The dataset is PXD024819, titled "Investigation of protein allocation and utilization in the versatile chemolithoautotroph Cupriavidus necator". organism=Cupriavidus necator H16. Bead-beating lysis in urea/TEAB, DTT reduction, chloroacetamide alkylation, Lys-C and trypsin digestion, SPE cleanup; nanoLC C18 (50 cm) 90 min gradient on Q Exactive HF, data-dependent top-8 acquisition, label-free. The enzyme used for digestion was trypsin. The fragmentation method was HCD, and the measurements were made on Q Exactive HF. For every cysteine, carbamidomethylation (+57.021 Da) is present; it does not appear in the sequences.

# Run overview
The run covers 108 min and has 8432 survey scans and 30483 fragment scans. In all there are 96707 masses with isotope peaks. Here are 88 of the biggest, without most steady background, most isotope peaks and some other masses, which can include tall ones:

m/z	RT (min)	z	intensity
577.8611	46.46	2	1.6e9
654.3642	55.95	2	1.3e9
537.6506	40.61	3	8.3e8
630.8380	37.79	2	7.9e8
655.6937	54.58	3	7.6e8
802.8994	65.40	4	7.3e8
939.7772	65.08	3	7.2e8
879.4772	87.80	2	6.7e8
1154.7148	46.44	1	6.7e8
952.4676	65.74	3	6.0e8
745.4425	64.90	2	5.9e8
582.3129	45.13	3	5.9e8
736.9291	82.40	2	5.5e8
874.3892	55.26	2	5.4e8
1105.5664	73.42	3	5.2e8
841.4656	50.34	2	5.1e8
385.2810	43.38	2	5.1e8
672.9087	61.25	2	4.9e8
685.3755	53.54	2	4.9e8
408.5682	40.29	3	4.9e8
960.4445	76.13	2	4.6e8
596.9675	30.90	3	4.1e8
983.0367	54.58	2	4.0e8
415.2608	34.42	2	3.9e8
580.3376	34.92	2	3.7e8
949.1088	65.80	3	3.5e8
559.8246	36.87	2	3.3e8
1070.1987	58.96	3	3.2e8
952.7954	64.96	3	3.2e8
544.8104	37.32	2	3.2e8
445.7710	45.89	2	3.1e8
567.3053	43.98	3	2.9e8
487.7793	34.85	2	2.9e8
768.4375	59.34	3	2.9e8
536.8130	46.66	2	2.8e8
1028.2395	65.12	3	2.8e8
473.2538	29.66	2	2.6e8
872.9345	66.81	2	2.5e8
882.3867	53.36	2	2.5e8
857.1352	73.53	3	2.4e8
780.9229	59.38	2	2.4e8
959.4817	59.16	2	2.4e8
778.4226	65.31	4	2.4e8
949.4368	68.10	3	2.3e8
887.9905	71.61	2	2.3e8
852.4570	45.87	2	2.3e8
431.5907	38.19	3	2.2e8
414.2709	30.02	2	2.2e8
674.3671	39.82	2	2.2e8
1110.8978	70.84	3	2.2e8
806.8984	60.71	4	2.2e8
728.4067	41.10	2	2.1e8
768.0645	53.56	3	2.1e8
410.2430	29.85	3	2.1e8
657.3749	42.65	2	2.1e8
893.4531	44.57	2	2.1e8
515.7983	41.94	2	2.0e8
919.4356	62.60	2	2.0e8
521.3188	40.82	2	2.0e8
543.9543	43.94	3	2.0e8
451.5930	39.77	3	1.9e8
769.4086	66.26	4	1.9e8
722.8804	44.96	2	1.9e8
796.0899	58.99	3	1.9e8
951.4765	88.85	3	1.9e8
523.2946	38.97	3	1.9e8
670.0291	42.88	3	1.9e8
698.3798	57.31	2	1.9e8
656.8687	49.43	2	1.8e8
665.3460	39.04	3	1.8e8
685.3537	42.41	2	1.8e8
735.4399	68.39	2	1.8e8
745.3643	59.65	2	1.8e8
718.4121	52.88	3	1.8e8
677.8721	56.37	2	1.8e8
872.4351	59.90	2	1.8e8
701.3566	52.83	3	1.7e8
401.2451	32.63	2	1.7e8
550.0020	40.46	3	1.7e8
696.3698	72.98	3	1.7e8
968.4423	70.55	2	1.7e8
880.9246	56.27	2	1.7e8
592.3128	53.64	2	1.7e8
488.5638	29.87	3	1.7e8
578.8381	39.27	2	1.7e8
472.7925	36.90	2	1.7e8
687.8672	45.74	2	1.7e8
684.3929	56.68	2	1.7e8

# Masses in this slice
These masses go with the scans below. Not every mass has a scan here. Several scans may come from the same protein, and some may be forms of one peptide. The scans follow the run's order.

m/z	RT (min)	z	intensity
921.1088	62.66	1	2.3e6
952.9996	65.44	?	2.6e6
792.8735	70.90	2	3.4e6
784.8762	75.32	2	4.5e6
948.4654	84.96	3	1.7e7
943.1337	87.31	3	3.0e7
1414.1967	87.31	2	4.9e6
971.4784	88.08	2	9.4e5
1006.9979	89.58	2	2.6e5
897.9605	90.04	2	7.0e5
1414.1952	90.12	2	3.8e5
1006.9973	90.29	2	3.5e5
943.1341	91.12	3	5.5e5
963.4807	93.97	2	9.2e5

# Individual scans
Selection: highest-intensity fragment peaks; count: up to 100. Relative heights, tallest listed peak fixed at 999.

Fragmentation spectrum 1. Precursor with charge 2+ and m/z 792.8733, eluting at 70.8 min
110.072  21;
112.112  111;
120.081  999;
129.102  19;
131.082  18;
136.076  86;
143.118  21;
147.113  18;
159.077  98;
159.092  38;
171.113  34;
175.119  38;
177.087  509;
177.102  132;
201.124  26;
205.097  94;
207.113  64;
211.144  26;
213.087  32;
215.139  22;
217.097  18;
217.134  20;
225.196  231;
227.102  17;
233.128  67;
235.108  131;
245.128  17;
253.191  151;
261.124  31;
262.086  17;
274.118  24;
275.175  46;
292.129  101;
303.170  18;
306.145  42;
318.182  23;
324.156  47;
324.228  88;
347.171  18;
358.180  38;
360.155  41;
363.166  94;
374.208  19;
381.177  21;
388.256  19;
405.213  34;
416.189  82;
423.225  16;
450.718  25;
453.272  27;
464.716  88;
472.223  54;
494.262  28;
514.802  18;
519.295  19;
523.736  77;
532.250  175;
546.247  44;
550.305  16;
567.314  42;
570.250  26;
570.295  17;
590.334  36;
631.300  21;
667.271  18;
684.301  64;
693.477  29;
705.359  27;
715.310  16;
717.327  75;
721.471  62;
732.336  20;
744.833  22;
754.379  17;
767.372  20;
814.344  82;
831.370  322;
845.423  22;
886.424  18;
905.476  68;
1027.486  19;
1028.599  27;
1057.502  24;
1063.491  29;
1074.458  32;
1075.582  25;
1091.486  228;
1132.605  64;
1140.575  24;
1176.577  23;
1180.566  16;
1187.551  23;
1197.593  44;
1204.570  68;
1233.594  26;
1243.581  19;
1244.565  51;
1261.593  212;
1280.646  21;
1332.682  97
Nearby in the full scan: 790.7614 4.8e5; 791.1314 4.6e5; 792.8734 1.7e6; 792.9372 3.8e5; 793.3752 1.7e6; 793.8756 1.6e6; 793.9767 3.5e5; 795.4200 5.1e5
Sequence: FPDPLM[Oxidation]NPYLGFSA
Match confidence: 98%
Other contenders: none found
Protein: Glutamine synthetase (glnA1, Q0K990)
Fragment ions: 177.087 y2, 324.156 y3, 381.177 y4, 494.262 y5, 754.379 y7, 245.128 b2, 360.155 b3, 570.295 b5, 717.327 b6, 831.370 b7, 1091.486 b9, 1204.570 b10, 1261.593 b11, 159.077 y2-H2O, 306.145 y3-H2O, 363.166 y4-H2O, 767.372 b7-CH4SO, 814.344 b7-NH3, 1027.486 b9-CH4SO, 1074.458 b9-NH3, 1140.575 b10-CH4SO, 1187.551 b10-NH3, 1197.593 b11-CH4SO, 1243.581 b11-H2O, 1244.565 b11-NH3, 217.134 a2, 1063.491 a9, 1176.577 a10, 1233.594 a11, 143.118 int LG-CO, 171.113 int LG, 177.102 int GF-CO, 205.097 int GF, 207.113 int FS-CO, 211.144 int PL, 213.087 int PD, 217.097 int FS-H2O, 233.128 int PY-CO, 235.108 int FS, 261.124 int PY, 262.086 int M[Oxidation]N, 274.118 int GFS-H2O, 292.129 int GFS, 318.182 int LGF, 358.180 int PLM[Oxidation], 374.208 int PYL, 405.213 int LGFS, 423.225 int PDPL, 472.223 int PLM[Oxidation]N, 684.301 int PDPLM[Oxidation]N, 732.336 int PLM[Oxidation]NPY, 120.081 imm F, 136.076 imm Y

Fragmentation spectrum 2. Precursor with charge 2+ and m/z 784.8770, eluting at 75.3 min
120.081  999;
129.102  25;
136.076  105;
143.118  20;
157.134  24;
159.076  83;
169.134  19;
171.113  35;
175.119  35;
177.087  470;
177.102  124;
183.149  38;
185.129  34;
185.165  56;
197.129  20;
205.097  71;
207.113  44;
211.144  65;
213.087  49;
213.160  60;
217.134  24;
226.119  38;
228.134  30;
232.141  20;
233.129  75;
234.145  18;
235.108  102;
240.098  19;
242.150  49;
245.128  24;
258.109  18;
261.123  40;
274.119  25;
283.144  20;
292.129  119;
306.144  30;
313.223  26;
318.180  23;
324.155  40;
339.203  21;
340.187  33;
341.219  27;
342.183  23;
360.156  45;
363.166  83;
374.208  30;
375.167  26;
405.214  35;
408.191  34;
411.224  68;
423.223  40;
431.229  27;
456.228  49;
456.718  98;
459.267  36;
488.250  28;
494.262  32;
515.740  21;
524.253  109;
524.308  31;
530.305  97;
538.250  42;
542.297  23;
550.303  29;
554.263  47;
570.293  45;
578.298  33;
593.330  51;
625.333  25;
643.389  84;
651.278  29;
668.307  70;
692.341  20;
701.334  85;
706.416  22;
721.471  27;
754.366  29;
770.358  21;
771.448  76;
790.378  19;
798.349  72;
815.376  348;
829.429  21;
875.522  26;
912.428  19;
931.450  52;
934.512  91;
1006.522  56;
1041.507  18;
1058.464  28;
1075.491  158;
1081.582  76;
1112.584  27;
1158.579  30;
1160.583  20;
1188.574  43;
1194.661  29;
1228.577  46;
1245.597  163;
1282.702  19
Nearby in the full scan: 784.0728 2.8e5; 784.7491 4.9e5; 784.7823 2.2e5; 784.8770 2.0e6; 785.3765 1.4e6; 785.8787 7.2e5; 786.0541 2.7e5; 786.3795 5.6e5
Relative to scan 1, the neutral mass is about 15.99 Da lighter. Shared peaks include scan 1's b2, b3, b5, y2, y3 and y5. Moved by the same mass: scan 1's b6 to 701.334, b7 to 815.376, b9 to 1075.491, b10 to 1188.574, b11 to 1245.597.
Sequence: FPDPLMNPYLGFSA
Match confidence: 98%
Other contenders: none found
Protein: Glutamine synthetase (glnA1, Q0K990)
Fragment ions: 177.087 y2, 324.155 y3, 494.262 y5, 245.128 b2, 360.156 b3, 570.293 b5, 701.334 b6, 815.376 b7, 912.428 b8, 1075.491 b9, 1188.574 b10, 1245.597 b11, 159.076 y2-H2O, 306.144 y3-H2O, 363.166 y4-H2O, 798.349 b7-NH3, 1058.464 b9-NH3, 1228.577 b11-NH3, 217.134 a2, 542.297 a5, 1160.583 a10, 143.118 int LG-CO, 171.113 int LG, 177.102 int GF-CO, 183.149 int PL-CO, 205.097 int GF, 207.113 int FS-CO, 211.144 int PL, 213.087 int PD, 233.129 int PY-CO, 235.108 int FS, 261.123 int PY, 274.119 int GFS-H2O, 292.129 int GFS, 318.180 int LGF, 342.183 int PLM, 374.208 int PYL, 375.167 int NPY, 405.214 int LGFS, 423.223 int PDPL, 431.229 int PYLG, 456.228 int PLMN, 488.250 int NPYL, 554.263 int PDPLM, 578.298 int PYLGF, 668.307 int PDPLMN, 120.081 imm F, 136.076 imm Y

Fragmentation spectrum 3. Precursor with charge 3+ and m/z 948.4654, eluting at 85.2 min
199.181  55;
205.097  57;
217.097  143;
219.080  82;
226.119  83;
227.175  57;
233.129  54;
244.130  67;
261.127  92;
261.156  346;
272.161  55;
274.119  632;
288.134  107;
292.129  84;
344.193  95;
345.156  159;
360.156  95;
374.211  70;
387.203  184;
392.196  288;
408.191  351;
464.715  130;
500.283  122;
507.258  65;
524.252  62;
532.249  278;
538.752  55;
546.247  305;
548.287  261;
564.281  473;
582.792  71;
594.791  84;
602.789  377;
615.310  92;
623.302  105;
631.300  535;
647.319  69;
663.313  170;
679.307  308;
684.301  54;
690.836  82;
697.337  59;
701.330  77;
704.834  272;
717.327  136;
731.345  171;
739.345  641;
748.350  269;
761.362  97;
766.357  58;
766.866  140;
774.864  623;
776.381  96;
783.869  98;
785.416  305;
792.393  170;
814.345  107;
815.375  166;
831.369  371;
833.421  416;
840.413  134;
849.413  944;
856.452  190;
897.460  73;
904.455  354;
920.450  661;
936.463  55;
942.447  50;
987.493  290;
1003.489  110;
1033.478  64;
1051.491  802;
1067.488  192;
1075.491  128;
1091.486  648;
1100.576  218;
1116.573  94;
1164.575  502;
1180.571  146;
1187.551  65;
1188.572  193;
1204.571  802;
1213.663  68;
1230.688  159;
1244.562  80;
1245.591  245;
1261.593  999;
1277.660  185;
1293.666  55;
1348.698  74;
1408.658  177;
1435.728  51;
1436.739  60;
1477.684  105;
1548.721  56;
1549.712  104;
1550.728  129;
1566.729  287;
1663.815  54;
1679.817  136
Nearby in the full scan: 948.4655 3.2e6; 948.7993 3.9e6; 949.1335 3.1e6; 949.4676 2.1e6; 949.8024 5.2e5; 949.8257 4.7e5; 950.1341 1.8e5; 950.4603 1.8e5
Sequence: PFDPLM[Oxidation]NPYLGFSALLMAGLDGVM[Oxidation]NK
Match confidence: 65%
Other contenders: FPDPLM[Oxidation]NPYLGFSALLMAGLDGVM[Oxidation]NK (10%)
Fragment ions for the leading candidate: 261.156 y2, 408.191 y3, 507.258 y4, 564.281 y5, 679.307 y6, 792.393 y7, 849.413 y8, 920.450 y9, 1051.491 y10, 1164.575 y11, 582.792 y11^2, 1277.660 y12, 1348.698 y13, 1435.728 y14, 360.156 b3, 717.327 b6, 831.369 b7, 1091.486 b9, 1204.571 b10, 1261.593 b11, 1408.658 b12, 1566.729 b14, 1679.817 b15, 244.130 y2-NH3, 344.193 y3-CH4SO, 500.283 y5-CH4SO, 615.310 y6-CH4SO, 785.416 y8-CH4SO, 856.452 y9-CH4SO, 987.493 y10-CH4SO, 1033.478 y10-H2O, 1100.576 y11-CH4SO, 1213.663 y12-CH4SO, 814.345 b7-NH3, 1187.551 b10-NH3, 1244.562 b11-NH3, 1477.684 b13-H2O, 1548.721 b14-H2O, 1549.712 b14-NH3, 199.181 int LL-CO, 205.097 int GF, 227.175 int LL, 261.127 int LM[Oxidation], 272.161 int SAL, 274.119 int GFS-H2O, 292.129 int GFS, 1436.739 y14 iso1, 1550.728 b14-NH3 iso1

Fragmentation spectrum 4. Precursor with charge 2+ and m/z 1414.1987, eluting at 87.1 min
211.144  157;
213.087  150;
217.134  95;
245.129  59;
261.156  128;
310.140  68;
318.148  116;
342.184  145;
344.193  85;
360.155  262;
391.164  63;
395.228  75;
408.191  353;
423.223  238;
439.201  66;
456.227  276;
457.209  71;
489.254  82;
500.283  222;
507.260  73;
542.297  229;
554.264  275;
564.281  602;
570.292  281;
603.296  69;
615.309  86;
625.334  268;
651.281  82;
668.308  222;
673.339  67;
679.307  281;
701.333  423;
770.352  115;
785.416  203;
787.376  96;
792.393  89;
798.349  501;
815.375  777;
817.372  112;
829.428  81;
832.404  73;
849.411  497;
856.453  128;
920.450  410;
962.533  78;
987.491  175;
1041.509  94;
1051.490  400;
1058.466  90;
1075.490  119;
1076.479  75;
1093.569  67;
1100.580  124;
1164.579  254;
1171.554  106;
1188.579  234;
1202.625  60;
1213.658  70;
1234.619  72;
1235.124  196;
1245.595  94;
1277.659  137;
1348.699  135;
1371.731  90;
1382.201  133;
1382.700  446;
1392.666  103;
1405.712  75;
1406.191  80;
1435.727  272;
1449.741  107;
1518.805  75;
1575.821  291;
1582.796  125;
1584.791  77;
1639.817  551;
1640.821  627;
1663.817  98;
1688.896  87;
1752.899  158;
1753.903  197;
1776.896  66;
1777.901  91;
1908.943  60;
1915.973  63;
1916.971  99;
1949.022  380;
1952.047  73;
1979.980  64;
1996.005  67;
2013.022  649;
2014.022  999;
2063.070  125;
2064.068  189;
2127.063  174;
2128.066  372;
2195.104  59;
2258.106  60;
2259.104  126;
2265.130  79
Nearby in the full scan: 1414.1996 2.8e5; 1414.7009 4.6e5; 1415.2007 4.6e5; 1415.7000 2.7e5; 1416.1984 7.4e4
Compared with scan 1, this peptide measures about 1242.65 Da heavier. Recurring here: scan 1's b2, b3 and b5.
Sequence: FPDPLMNPYLGFSALLMAGLDGVM[Oxidation]NK
Match confidence: 99%
Other contenders: none found
Protein: Glutamine synthetase (glnA1, Q0K990)
Fragment ions: 261.156 y2, 408.191 y3, 507.260 y4, 564.281 y5, 679.307 y6, 792.393 y7, 849.411 y8, 920.450 y9, 1051.490 y10, 1164.579 y11, 1277.659 y12, 1348.699 y13, 1435.727 y14, 1582.796 y15, 1639.817 y16, 1752.899 y17, 1915.973 y18, 2013.022 y19, 2127.063 y20, 2258.106 y21, 1234.619 y23^2, 245.129 b2, 360.155 b3, 457.209 b4, 570.292 b5, 701.333 b6, 815.375 b7, 1075.490 b9, 1188.579 b10, 1245.595 b11, 1392.666 b12, 1663.817 b15, 1776.896 b16, 344.193 y3-CH4SO, 391.164 y3-NH3, 500.283 y5-CH4SO, 615.309 y6-CH4SO, 785.416 y8-CH4SO, 856.453 y9-CH4SO, 987.491 y10-CH4SO, 1100.580 y11-CH4SO, 1213.658 y12-CH4SO, 1371.731 y14-CH4SO, 1518.805 y15-CH4SO, 1575.821 y16-CH4SO, 1688.896 y17-CH4SO, 1949.022 y19-CH4SO, 1996.005 y19-NH3, 2063.070 y20-CH4SO, 1202.625 y23-CH4SO^2, 439.201 b4-H2O, 798.349 b7-NH3, 1058.466 b9-NH3, 1171.554 b10-NH3, 217.134 a2, 542.297 a5, 673.339 a6, 787.376 a7, 1382.201 p-CH4SO^2, 211.144 int PL, 213.087 int PD, 310.140 int PDP, 342.184 int PLM, 423.223 int PDPL, 456.227 int PLMN, 554.264 int PDPLM, 668.308 int PDPLMN, 1235.124 y23^2 iso1, 1640.821 y16 iso1, 1753.903 y17 iso1, 1777.901 b16 iso1, 1916.971 y18 iso1, 2014.022 y19 iso1, 2064.068 y20-CH4SO iso1, 2128.066 y20 iso1, 2259.104 y21 iso1

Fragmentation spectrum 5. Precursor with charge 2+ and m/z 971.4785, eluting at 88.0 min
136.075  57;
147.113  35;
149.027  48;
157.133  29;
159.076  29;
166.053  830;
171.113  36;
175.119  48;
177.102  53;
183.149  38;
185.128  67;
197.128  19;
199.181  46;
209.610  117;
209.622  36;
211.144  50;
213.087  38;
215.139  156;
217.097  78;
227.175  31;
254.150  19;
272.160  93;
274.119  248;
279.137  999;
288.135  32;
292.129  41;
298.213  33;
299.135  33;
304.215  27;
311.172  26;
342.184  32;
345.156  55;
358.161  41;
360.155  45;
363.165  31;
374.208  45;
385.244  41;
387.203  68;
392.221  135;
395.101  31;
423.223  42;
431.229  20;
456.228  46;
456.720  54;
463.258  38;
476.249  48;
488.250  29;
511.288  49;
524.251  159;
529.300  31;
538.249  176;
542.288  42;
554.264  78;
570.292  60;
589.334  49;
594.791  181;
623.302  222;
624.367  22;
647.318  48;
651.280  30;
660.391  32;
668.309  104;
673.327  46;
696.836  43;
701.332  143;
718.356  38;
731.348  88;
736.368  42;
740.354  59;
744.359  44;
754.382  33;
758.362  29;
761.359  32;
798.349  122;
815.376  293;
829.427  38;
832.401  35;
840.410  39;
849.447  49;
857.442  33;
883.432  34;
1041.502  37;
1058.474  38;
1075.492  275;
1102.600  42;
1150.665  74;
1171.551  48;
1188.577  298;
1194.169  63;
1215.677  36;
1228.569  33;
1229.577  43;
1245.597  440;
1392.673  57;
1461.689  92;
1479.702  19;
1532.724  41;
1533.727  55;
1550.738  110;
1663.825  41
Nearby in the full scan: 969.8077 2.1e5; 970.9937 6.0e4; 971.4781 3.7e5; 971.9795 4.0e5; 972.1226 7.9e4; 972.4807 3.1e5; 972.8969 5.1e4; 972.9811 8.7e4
Relative to scan 1, the neutral mass is about 357.21 Da heavier. The peaks in common include that scan's b3 and b5. Shifted by that mass: that scan's b7 to 1188.577 (b10 here).
Sequence: FPDPLMNPYLGFSALLM[Oxidation]
Match confidence: 55%
Other contenders: PFDPLMNPYLGFSALLM[Oxidation] (45%)
Protein: Glutamine synthetase (glnA1, Q0K990), if the peptide is right
Fragment ions for the leading candidate: 166.053 y1, 279.137 y2, 392.221 y3, 463.258 y4, 754.382 y7, 360.155 b3, 570.292 b5, 701.332 b6, 815.376 b7, 1075.492 b9, 1188.577 b10, 1245.597 b11, 1392.673 b12, 1479.702 b13, 1550.738 b14, 1663.825 b15, 215.139 y2-CH4SO, 374.208 y3-H2O, 736.368 y7-H2O, 849.447 y8-H2O, 798.349 b7-NH3, 1058.474 b9-NH3, 1171.551 b10-NH3, 1228.569 b11-NH3, 1461.689 b13-H2O, 1532.724 b14-H2O, 157.133 int AL-CO, 159.076 int SA, 171.113 int LG, 183.149 int PL-CO, 185.128 int AL, 199.181 int LL-CO, 211.144 int PL, 213.087 int PD, 227.175 int LL, 254.150 int SAL-H2O, 272.160 int SAL, 274.119 int GFS-H2O, 292.129 int GFS, 298.213 int ALL, 342.184 int PLM, 363.165 int GFSA, 385.244 int SALL, 423.223 int PDPL, 431.229 int PYLG, 456.228 int PLMN, 488.250 int NPYL, 554.264 int PDPLM, 668.309 int PDPLMN, 136.075 imm Y, 1229.577 b11-NH3 iso1, 1533.727 b14-H2O iso1

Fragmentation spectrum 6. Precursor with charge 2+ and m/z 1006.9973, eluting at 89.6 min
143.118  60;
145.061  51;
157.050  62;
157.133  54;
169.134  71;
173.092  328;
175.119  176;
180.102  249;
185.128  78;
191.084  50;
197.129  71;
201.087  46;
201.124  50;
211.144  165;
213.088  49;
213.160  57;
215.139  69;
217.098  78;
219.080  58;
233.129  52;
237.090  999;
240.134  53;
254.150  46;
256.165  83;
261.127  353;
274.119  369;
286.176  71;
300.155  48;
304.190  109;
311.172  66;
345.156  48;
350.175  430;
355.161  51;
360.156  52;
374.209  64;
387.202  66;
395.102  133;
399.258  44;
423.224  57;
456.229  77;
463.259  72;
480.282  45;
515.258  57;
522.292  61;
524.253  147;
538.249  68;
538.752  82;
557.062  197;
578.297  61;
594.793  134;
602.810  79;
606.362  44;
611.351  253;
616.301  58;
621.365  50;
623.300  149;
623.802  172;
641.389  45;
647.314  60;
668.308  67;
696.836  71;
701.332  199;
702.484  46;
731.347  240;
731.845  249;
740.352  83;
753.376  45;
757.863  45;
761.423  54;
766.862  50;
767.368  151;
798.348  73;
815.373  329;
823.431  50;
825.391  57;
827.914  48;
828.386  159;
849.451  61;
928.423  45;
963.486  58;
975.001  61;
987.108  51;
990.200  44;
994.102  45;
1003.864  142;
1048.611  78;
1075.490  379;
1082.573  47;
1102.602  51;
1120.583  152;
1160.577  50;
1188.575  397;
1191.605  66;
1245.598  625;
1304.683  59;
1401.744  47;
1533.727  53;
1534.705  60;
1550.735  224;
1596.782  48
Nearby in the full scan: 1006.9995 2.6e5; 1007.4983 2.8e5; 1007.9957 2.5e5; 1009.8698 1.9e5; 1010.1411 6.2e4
Relative to scan 4, this peptide measures about 814.40 Da lighter. Shared peaks include scan 4's b3, b6, b7, b9, b10 and b11. Shifted by that mass: that scan's y10 to 237.090 (y2 here), y11 to 350.175 (y3 here), y12 to 463.259 (y4 here).
Sequence: FPDPLMNPYLGFSALLM[Oxidation]A
Match confidence: 98%
Other contenders: none found
Protein: Glutamine synthetase (glnA1, Q0K990)
Fragment ions: 237.090 y2, 350.175 y3, 463.259 y4, 360.156 b3, 701.332 b6, 815.373 b7, 1075.490 b9, 1188.575 b10, 1245.598 b11, 1550.735 b14, 173.092 y2-CH4SO, 219.080 y2-H2O, 286.176 y3-CH4SO, 399.258 y4-CH4SO, 761.423 y8-CH4SO, 798.348 b7-NH3, 1160.577 a10, 975.001 p-CH4SO^2, 374.209 int PYL, 423.224 int PDPL, 456.229 int PLMN, 578.297 int PYLGF, 668.308 int PDPLMN

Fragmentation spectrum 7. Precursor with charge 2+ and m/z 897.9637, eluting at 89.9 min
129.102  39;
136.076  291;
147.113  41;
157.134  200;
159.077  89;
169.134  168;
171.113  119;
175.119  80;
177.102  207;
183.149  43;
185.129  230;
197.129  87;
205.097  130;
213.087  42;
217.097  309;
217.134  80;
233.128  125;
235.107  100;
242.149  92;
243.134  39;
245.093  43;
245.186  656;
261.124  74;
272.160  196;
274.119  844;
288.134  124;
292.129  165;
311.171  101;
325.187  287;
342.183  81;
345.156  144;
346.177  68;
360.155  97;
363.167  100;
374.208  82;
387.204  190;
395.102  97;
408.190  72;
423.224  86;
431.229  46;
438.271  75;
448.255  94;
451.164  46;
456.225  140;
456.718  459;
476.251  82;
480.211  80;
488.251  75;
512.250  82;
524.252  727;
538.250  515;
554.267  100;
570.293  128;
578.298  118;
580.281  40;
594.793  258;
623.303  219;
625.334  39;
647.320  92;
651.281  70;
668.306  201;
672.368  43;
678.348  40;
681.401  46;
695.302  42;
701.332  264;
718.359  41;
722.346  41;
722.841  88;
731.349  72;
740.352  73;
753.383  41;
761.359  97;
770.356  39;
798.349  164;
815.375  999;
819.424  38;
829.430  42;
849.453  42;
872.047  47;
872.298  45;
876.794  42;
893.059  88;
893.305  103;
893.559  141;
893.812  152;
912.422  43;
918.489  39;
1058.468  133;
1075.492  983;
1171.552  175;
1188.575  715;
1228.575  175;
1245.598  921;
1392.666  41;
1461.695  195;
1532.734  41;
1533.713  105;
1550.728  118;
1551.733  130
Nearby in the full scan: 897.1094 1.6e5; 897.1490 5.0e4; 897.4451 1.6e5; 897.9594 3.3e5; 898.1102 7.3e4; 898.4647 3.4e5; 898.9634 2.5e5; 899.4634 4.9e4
Sequence: PFDPLMNPYLGFSALL
Match confidence: 55%
Other contenders: FPDPLMNPYLGFSALL (15%)
Fragment ions for the leading candidate: 245.186 y2, 360.155 b3, 570.293 b5, 701.332 b6, 815.375 b7, 912.422 b8, 1075.492 b9, 1188.575 b10, 1245.598 b11, 1392.666 b12, 1550.728 b14, 798.349 b7-NH3, 1058.468 b9-NH3, 1171.552 b10-NH3, 1228.575 b11-NH3, 1461.695 b13-H2O, 1532.734 b14-H2O, 1533.713 b14-NH3, 217.134 a2, 272.160 int SAL, 274.119 int GFS-H2O, 292.129 int GFS, 342.183 int PLM, 363.167 int GFSA, 374.208 int PYL, 431.229 int PYLG, 456.225 int PLMN, 488.251 int NPYL, 578.298 int PYLGF, 136.076 imm Y, 1551.733 b14 iso1

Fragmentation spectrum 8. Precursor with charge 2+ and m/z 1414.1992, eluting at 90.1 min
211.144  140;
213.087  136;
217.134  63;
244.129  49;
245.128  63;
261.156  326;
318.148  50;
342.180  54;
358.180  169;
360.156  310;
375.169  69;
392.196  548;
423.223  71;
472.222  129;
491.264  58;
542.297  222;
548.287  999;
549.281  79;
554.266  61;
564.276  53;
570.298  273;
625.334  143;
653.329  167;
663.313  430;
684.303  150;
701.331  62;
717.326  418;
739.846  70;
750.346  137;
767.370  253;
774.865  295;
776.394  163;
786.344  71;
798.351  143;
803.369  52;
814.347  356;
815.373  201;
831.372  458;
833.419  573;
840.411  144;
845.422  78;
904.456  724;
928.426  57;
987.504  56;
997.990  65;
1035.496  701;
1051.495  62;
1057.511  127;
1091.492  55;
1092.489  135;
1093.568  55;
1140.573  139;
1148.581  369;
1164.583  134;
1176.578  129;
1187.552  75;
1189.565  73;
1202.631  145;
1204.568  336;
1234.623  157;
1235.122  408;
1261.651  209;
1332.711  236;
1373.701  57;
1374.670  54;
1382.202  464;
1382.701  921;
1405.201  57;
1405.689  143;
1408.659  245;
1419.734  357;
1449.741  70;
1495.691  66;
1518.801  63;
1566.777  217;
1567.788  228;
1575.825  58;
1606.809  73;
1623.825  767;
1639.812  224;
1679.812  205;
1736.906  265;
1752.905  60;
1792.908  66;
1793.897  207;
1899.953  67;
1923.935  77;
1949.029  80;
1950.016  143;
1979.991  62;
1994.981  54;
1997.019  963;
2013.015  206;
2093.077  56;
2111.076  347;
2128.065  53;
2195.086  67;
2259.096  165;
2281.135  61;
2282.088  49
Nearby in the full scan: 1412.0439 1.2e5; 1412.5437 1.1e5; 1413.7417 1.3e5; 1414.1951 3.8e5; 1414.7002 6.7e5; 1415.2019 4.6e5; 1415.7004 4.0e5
Same precursor as scan 4, but 3 min later. A modification may sit on another residue here, which would move the fragments between the two sites. Shared peaks include that scan's b2, b3, b5, y2 and y23^2.
Sequence: FPDPLM[Oxidation]NPYLGFSALLMAGLDGVMNK
Match confidence: 95%
Other contenders: none found
Protein: Glutamine synthetase (glnA1, Q0K990)
Fragment ions: 261.156 y2, 392.196 y3, 491.264 y4, 548.287 y5, 663.313 y6, 776.394 y7, 833.419 y8, 904.456 y9, 1035.496 y10, 1148.581 y11, 1332.711 y13, 1419.734 y14, 1623.825 y16, 1736.906 y17, 1997.019 y19, 2111.076 y20, 1234.623 y23^2, 245.128 b2, 360.156 b3, 570.298 b5, 717.326 b6, 831.372 b7, 928.426 b8, 1091.492 b9, 1204.568 b10, 1408.659 b12, 1495.691 b13, 1679.812 b15, 1792.908 b16, 1923.935 b17, 1994.981 b18, 244.129 y2-NH3, 375.169 y3-NH3, 1606.809 y16-NH3, 1979.991 y19-NH3, 1202.631 y23-CH4SO^2, 653.329 b6-CH4SO, 767.370 b7-CH4SO, 814.347 b7-NH3, 1140.573 b10-CH4SO, 1187.552 b10-NH3, 217.134 a2, 542.297 a5, 1176.578 a10, 1382.202 p-CH4SO^2, 1405.201 p-H2O^2, 1405.689 p-NH3^2, 211.144 int PL, 213.087 int PD, 358.180 int PLM[Oxidation], 423.223 int PDPL, 472.222 int PLM[Oxidation]N, 684.303 int PDPLM[Oxidation]N, 1235.122 y23^2 iso1, 1382.701 p-CH4SO^2 iso1

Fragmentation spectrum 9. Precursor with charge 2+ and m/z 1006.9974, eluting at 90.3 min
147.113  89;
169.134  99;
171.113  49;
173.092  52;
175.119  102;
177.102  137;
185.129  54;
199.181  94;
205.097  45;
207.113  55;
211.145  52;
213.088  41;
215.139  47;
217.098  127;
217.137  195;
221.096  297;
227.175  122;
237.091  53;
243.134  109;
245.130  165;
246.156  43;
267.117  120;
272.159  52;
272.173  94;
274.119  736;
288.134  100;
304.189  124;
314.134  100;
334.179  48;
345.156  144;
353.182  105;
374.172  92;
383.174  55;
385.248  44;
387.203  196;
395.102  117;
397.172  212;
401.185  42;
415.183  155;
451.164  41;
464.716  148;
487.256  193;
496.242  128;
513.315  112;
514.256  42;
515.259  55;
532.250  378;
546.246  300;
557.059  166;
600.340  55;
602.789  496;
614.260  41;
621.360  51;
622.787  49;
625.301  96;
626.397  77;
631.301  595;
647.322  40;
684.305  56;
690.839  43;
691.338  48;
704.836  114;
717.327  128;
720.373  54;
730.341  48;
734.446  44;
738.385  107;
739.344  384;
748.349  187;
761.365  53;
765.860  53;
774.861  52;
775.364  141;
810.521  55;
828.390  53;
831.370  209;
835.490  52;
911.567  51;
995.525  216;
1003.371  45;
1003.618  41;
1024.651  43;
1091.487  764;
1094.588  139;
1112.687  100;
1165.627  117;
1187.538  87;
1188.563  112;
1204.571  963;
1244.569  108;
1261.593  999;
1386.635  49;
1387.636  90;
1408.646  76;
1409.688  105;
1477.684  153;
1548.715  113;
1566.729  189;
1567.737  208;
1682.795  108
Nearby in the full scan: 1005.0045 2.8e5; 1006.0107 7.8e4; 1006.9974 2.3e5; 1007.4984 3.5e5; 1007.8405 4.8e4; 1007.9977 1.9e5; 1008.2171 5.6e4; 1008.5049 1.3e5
Against scan 1, the neutral mass is about 428.25 Da heavier. Shared peaks include that scan's b2, b6, b7, b9, b10 and b11.
Sequence: FPDPLM[Oxidation]NPYLGFSALLMA
Match confidence: 70%
Other contenders: PFDPLM[Oxidation]NPYLGFSALLMA (30%)
Protein: Glutamine synthetase (glnA1, Q0K990), if the peptide is right
Fragment ions for the leading candidate: 221.096 y2, 334.179 y3, 245.130 b2, 717.327 b6, 831.370 b7, 1091.487 b9, 1204.571 b10, 1261.593 b11, 1566.729 b14, 1187.538 b10-NH3, 1244.569 b11-NH3, 1477.684 b13-H2O, 1548.715 b14-H2O, 272.159 int SAL, 385.248 int SALL, 684.305 int PDPLM[Oxidation]N, 1567.737 b14 iso1

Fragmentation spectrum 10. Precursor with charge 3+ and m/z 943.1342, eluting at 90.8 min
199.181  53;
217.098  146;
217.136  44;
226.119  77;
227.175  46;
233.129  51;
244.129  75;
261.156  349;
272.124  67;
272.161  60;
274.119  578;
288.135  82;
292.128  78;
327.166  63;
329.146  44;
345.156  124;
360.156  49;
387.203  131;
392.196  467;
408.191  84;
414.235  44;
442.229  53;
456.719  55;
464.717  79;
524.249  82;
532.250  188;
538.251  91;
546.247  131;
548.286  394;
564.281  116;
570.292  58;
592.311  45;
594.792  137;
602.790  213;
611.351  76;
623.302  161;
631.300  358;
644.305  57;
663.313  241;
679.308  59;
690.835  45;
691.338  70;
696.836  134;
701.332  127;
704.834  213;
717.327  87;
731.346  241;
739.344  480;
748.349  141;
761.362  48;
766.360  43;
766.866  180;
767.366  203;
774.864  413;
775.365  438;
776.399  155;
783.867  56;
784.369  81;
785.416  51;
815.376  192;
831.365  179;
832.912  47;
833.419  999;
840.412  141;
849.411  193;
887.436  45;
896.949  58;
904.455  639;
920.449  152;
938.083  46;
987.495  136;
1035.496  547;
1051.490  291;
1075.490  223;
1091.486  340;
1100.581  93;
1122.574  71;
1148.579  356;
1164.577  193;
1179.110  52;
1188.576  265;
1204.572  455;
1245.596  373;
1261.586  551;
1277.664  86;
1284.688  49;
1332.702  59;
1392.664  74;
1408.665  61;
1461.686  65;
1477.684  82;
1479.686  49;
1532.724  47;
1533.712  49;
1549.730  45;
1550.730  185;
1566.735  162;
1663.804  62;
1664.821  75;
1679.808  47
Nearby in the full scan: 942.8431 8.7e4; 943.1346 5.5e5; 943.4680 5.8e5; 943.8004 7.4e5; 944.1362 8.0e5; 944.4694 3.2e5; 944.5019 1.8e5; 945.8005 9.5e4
The same neutral mass as scan 4, at another charge, but 4 min later. A modification may sit on another residue here, which would move the fragments between the two sites. The peaks in common include scan 4's b3, b5 and y2.
Sequence: FPDPLM[Oxidation]NPYLGFSALLMAGLDGVMNK
Match confidence: 75%
Other contenders: FPDPLMNPYLGFSALLM[Oxidation]AGLDGVMNK (20%)
Protein: Glutamine synthetase (glnA1, Q0K990)
Fragment ions for the leading candidate: 261.156 y2, 392.196 y3, 548.286 y5, 663.313 y6, 776.399 y7, 833.419 y8, 904.455 y9, 1035.496 y10, 1148.579 y11, 1332.702 y13, 360.156 b3, 570.292 b5, 717.327 b6, 831.365 b7, 1091.486 b9, 1204.572 b10, 1261.586 b11, 1408.665 b12, 1566.735 b14, 1679.808 b15, 244.129 y2-NH3, 887.436 y9-NH3, 1477.684 b13-H2O, 217.136 a2, 272.124 int DGV, 272.161 int SAL, 274.119 int GFS-H2O, 292.128 int GFS, 345.156 int VMN

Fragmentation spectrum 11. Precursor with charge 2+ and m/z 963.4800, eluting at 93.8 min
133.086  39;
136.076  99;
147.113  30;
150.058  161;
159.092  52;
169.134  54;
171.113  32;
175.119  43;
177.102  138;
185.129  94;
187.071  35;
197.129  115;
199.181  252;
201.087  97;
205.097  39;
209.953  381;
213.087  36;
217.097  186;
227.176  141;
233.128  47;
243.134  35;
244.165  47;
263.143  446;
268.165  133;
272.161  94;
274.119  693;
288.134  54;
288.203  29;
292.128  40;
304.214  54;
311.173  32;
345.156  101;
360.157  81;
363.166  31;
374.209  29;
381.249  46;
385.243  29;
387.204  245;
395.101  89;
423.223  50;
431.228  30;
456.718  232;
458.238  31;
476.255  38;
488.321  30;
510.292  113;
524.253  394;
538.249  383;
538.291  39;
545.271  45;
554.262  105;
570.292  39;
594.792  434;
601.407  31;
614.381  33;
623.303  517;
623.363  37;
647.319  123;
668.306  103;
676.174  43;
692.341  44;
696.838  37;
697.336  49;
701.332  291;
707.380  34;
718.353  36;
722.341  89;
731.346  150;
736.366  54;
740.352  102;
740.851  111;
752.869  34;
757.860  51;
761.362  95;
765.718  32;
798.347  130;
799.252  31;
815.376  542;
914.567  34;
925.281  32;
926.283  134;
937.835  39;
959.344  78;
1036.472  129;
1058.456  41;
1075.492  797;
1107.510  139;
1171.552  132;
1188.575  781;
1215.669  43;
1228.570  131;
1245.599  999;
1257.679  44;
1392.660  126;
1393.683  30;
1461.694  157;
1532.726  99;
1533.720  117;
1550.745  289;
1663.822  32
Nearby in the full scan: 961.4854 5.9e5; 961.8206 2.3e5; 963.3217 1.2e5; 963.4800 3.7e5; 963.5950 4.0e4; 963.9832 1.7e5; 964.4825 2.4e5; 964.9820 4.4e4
Compared with scan 2, the neutral mass is about 357.21 Da heavier. The peaks in common include scan 2's b3, b5, b6, b7, b9, b10 and b11.
Sequence: FPDPLMNPYLGFSALLM
Match confidence: 50%
Other contenders: PFDPLMNPYLGFSALLM (45%)
Protein: Glutamine synthetase (glnA1, Q0K990), if the peptide is right
Fragment ions for the leading candidate: 150.058 y1, 263.143 y2, 360.157 b3, 570.292 b5, 701.332 b6, 815.376 b7, 1075.492 b9, 1188.575 b10, 1245.599 b11, 1392.660 b12, 1550.745 b14, 1663.822 b15, 798.347 b7-NH3, 1171.552 b10-NH3, 1228.570 b11-NH3, 1461.694 b13-H2O, 1532.726 b14-H2O, 1533.720 b14-NH3, 171.113 int LG, 177.102 int GF-CO, 185.129 int AL, 199.181 int LL-CO, 205.097 int GF, 213.087 int PD, 227.176 int LL, 272.161 int SAL, 274.119 int GFS-H2O, 292.128 int GFS, 363.166 int GFSA, 374.209 int PYL, 385.243 int SALL, 423.223 int PDPL, 431.228 int PYLG, 554.262 int PDPLM, 668.306 int PDPLMN, 136.076 imm Y

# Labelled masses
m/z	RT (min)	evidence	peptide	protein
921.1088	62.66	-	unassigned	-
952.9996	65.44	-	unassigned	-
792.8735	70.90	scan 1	FPDPLM[Oxidation]NPYLGFSA	glnA1
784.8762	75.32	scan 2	FPDPLMNPYLGFSA	glnA1
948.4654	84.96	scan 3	PFDPLM[Oxidation]NPYLGFSALLMAGLDGVM[Oxidation]NK (uncertain)	-
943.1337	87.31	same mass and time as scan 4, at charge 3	FPDPLMNPYLGFSALLMAGLDGVM[Oxidation]NK	glnA1
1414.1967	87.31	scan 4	FPDPLMNPYLGFSALLMAGLDGVM[Oxidation]NK	glnA1
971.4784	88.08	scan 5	FPDPLMNPYLGFSALLM[Oxidation] (uncertain)	glnA1, if the peptide is right
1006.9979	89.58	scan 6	FPDPLMNPYLGFSALLM[Oxidation]A	glnA1
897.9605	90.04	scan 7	PFDPLMNPYLGFSALL (uncertain)	-
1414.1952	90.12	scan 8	FPDPLM[Oxidation]NPYLGFSALLMAGLDGVMNK	glnA1
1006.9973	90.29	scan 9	FPDPLM[Oxidation]NPYLGFSALLMA (uncertain)	glnA1, if the peptide is right
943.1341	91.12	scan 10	FPDPLM[Oxidation]NPYLGFSALLMAGLDGVMNK (site uncertain)	glnA1
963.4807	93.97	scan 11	FPDPLMNPYLGFSALLM (uncertain)	glnA1, if the peptide is right

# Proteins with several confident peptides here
- Scans 1, 2, 4, 6, 8 and 10: 3 peptides of Glutamine synthetase (glnA1, Q0K990). These scans cover residues 363-388 of its 471 residues. Scans 5, 9 and 11 may belong here too.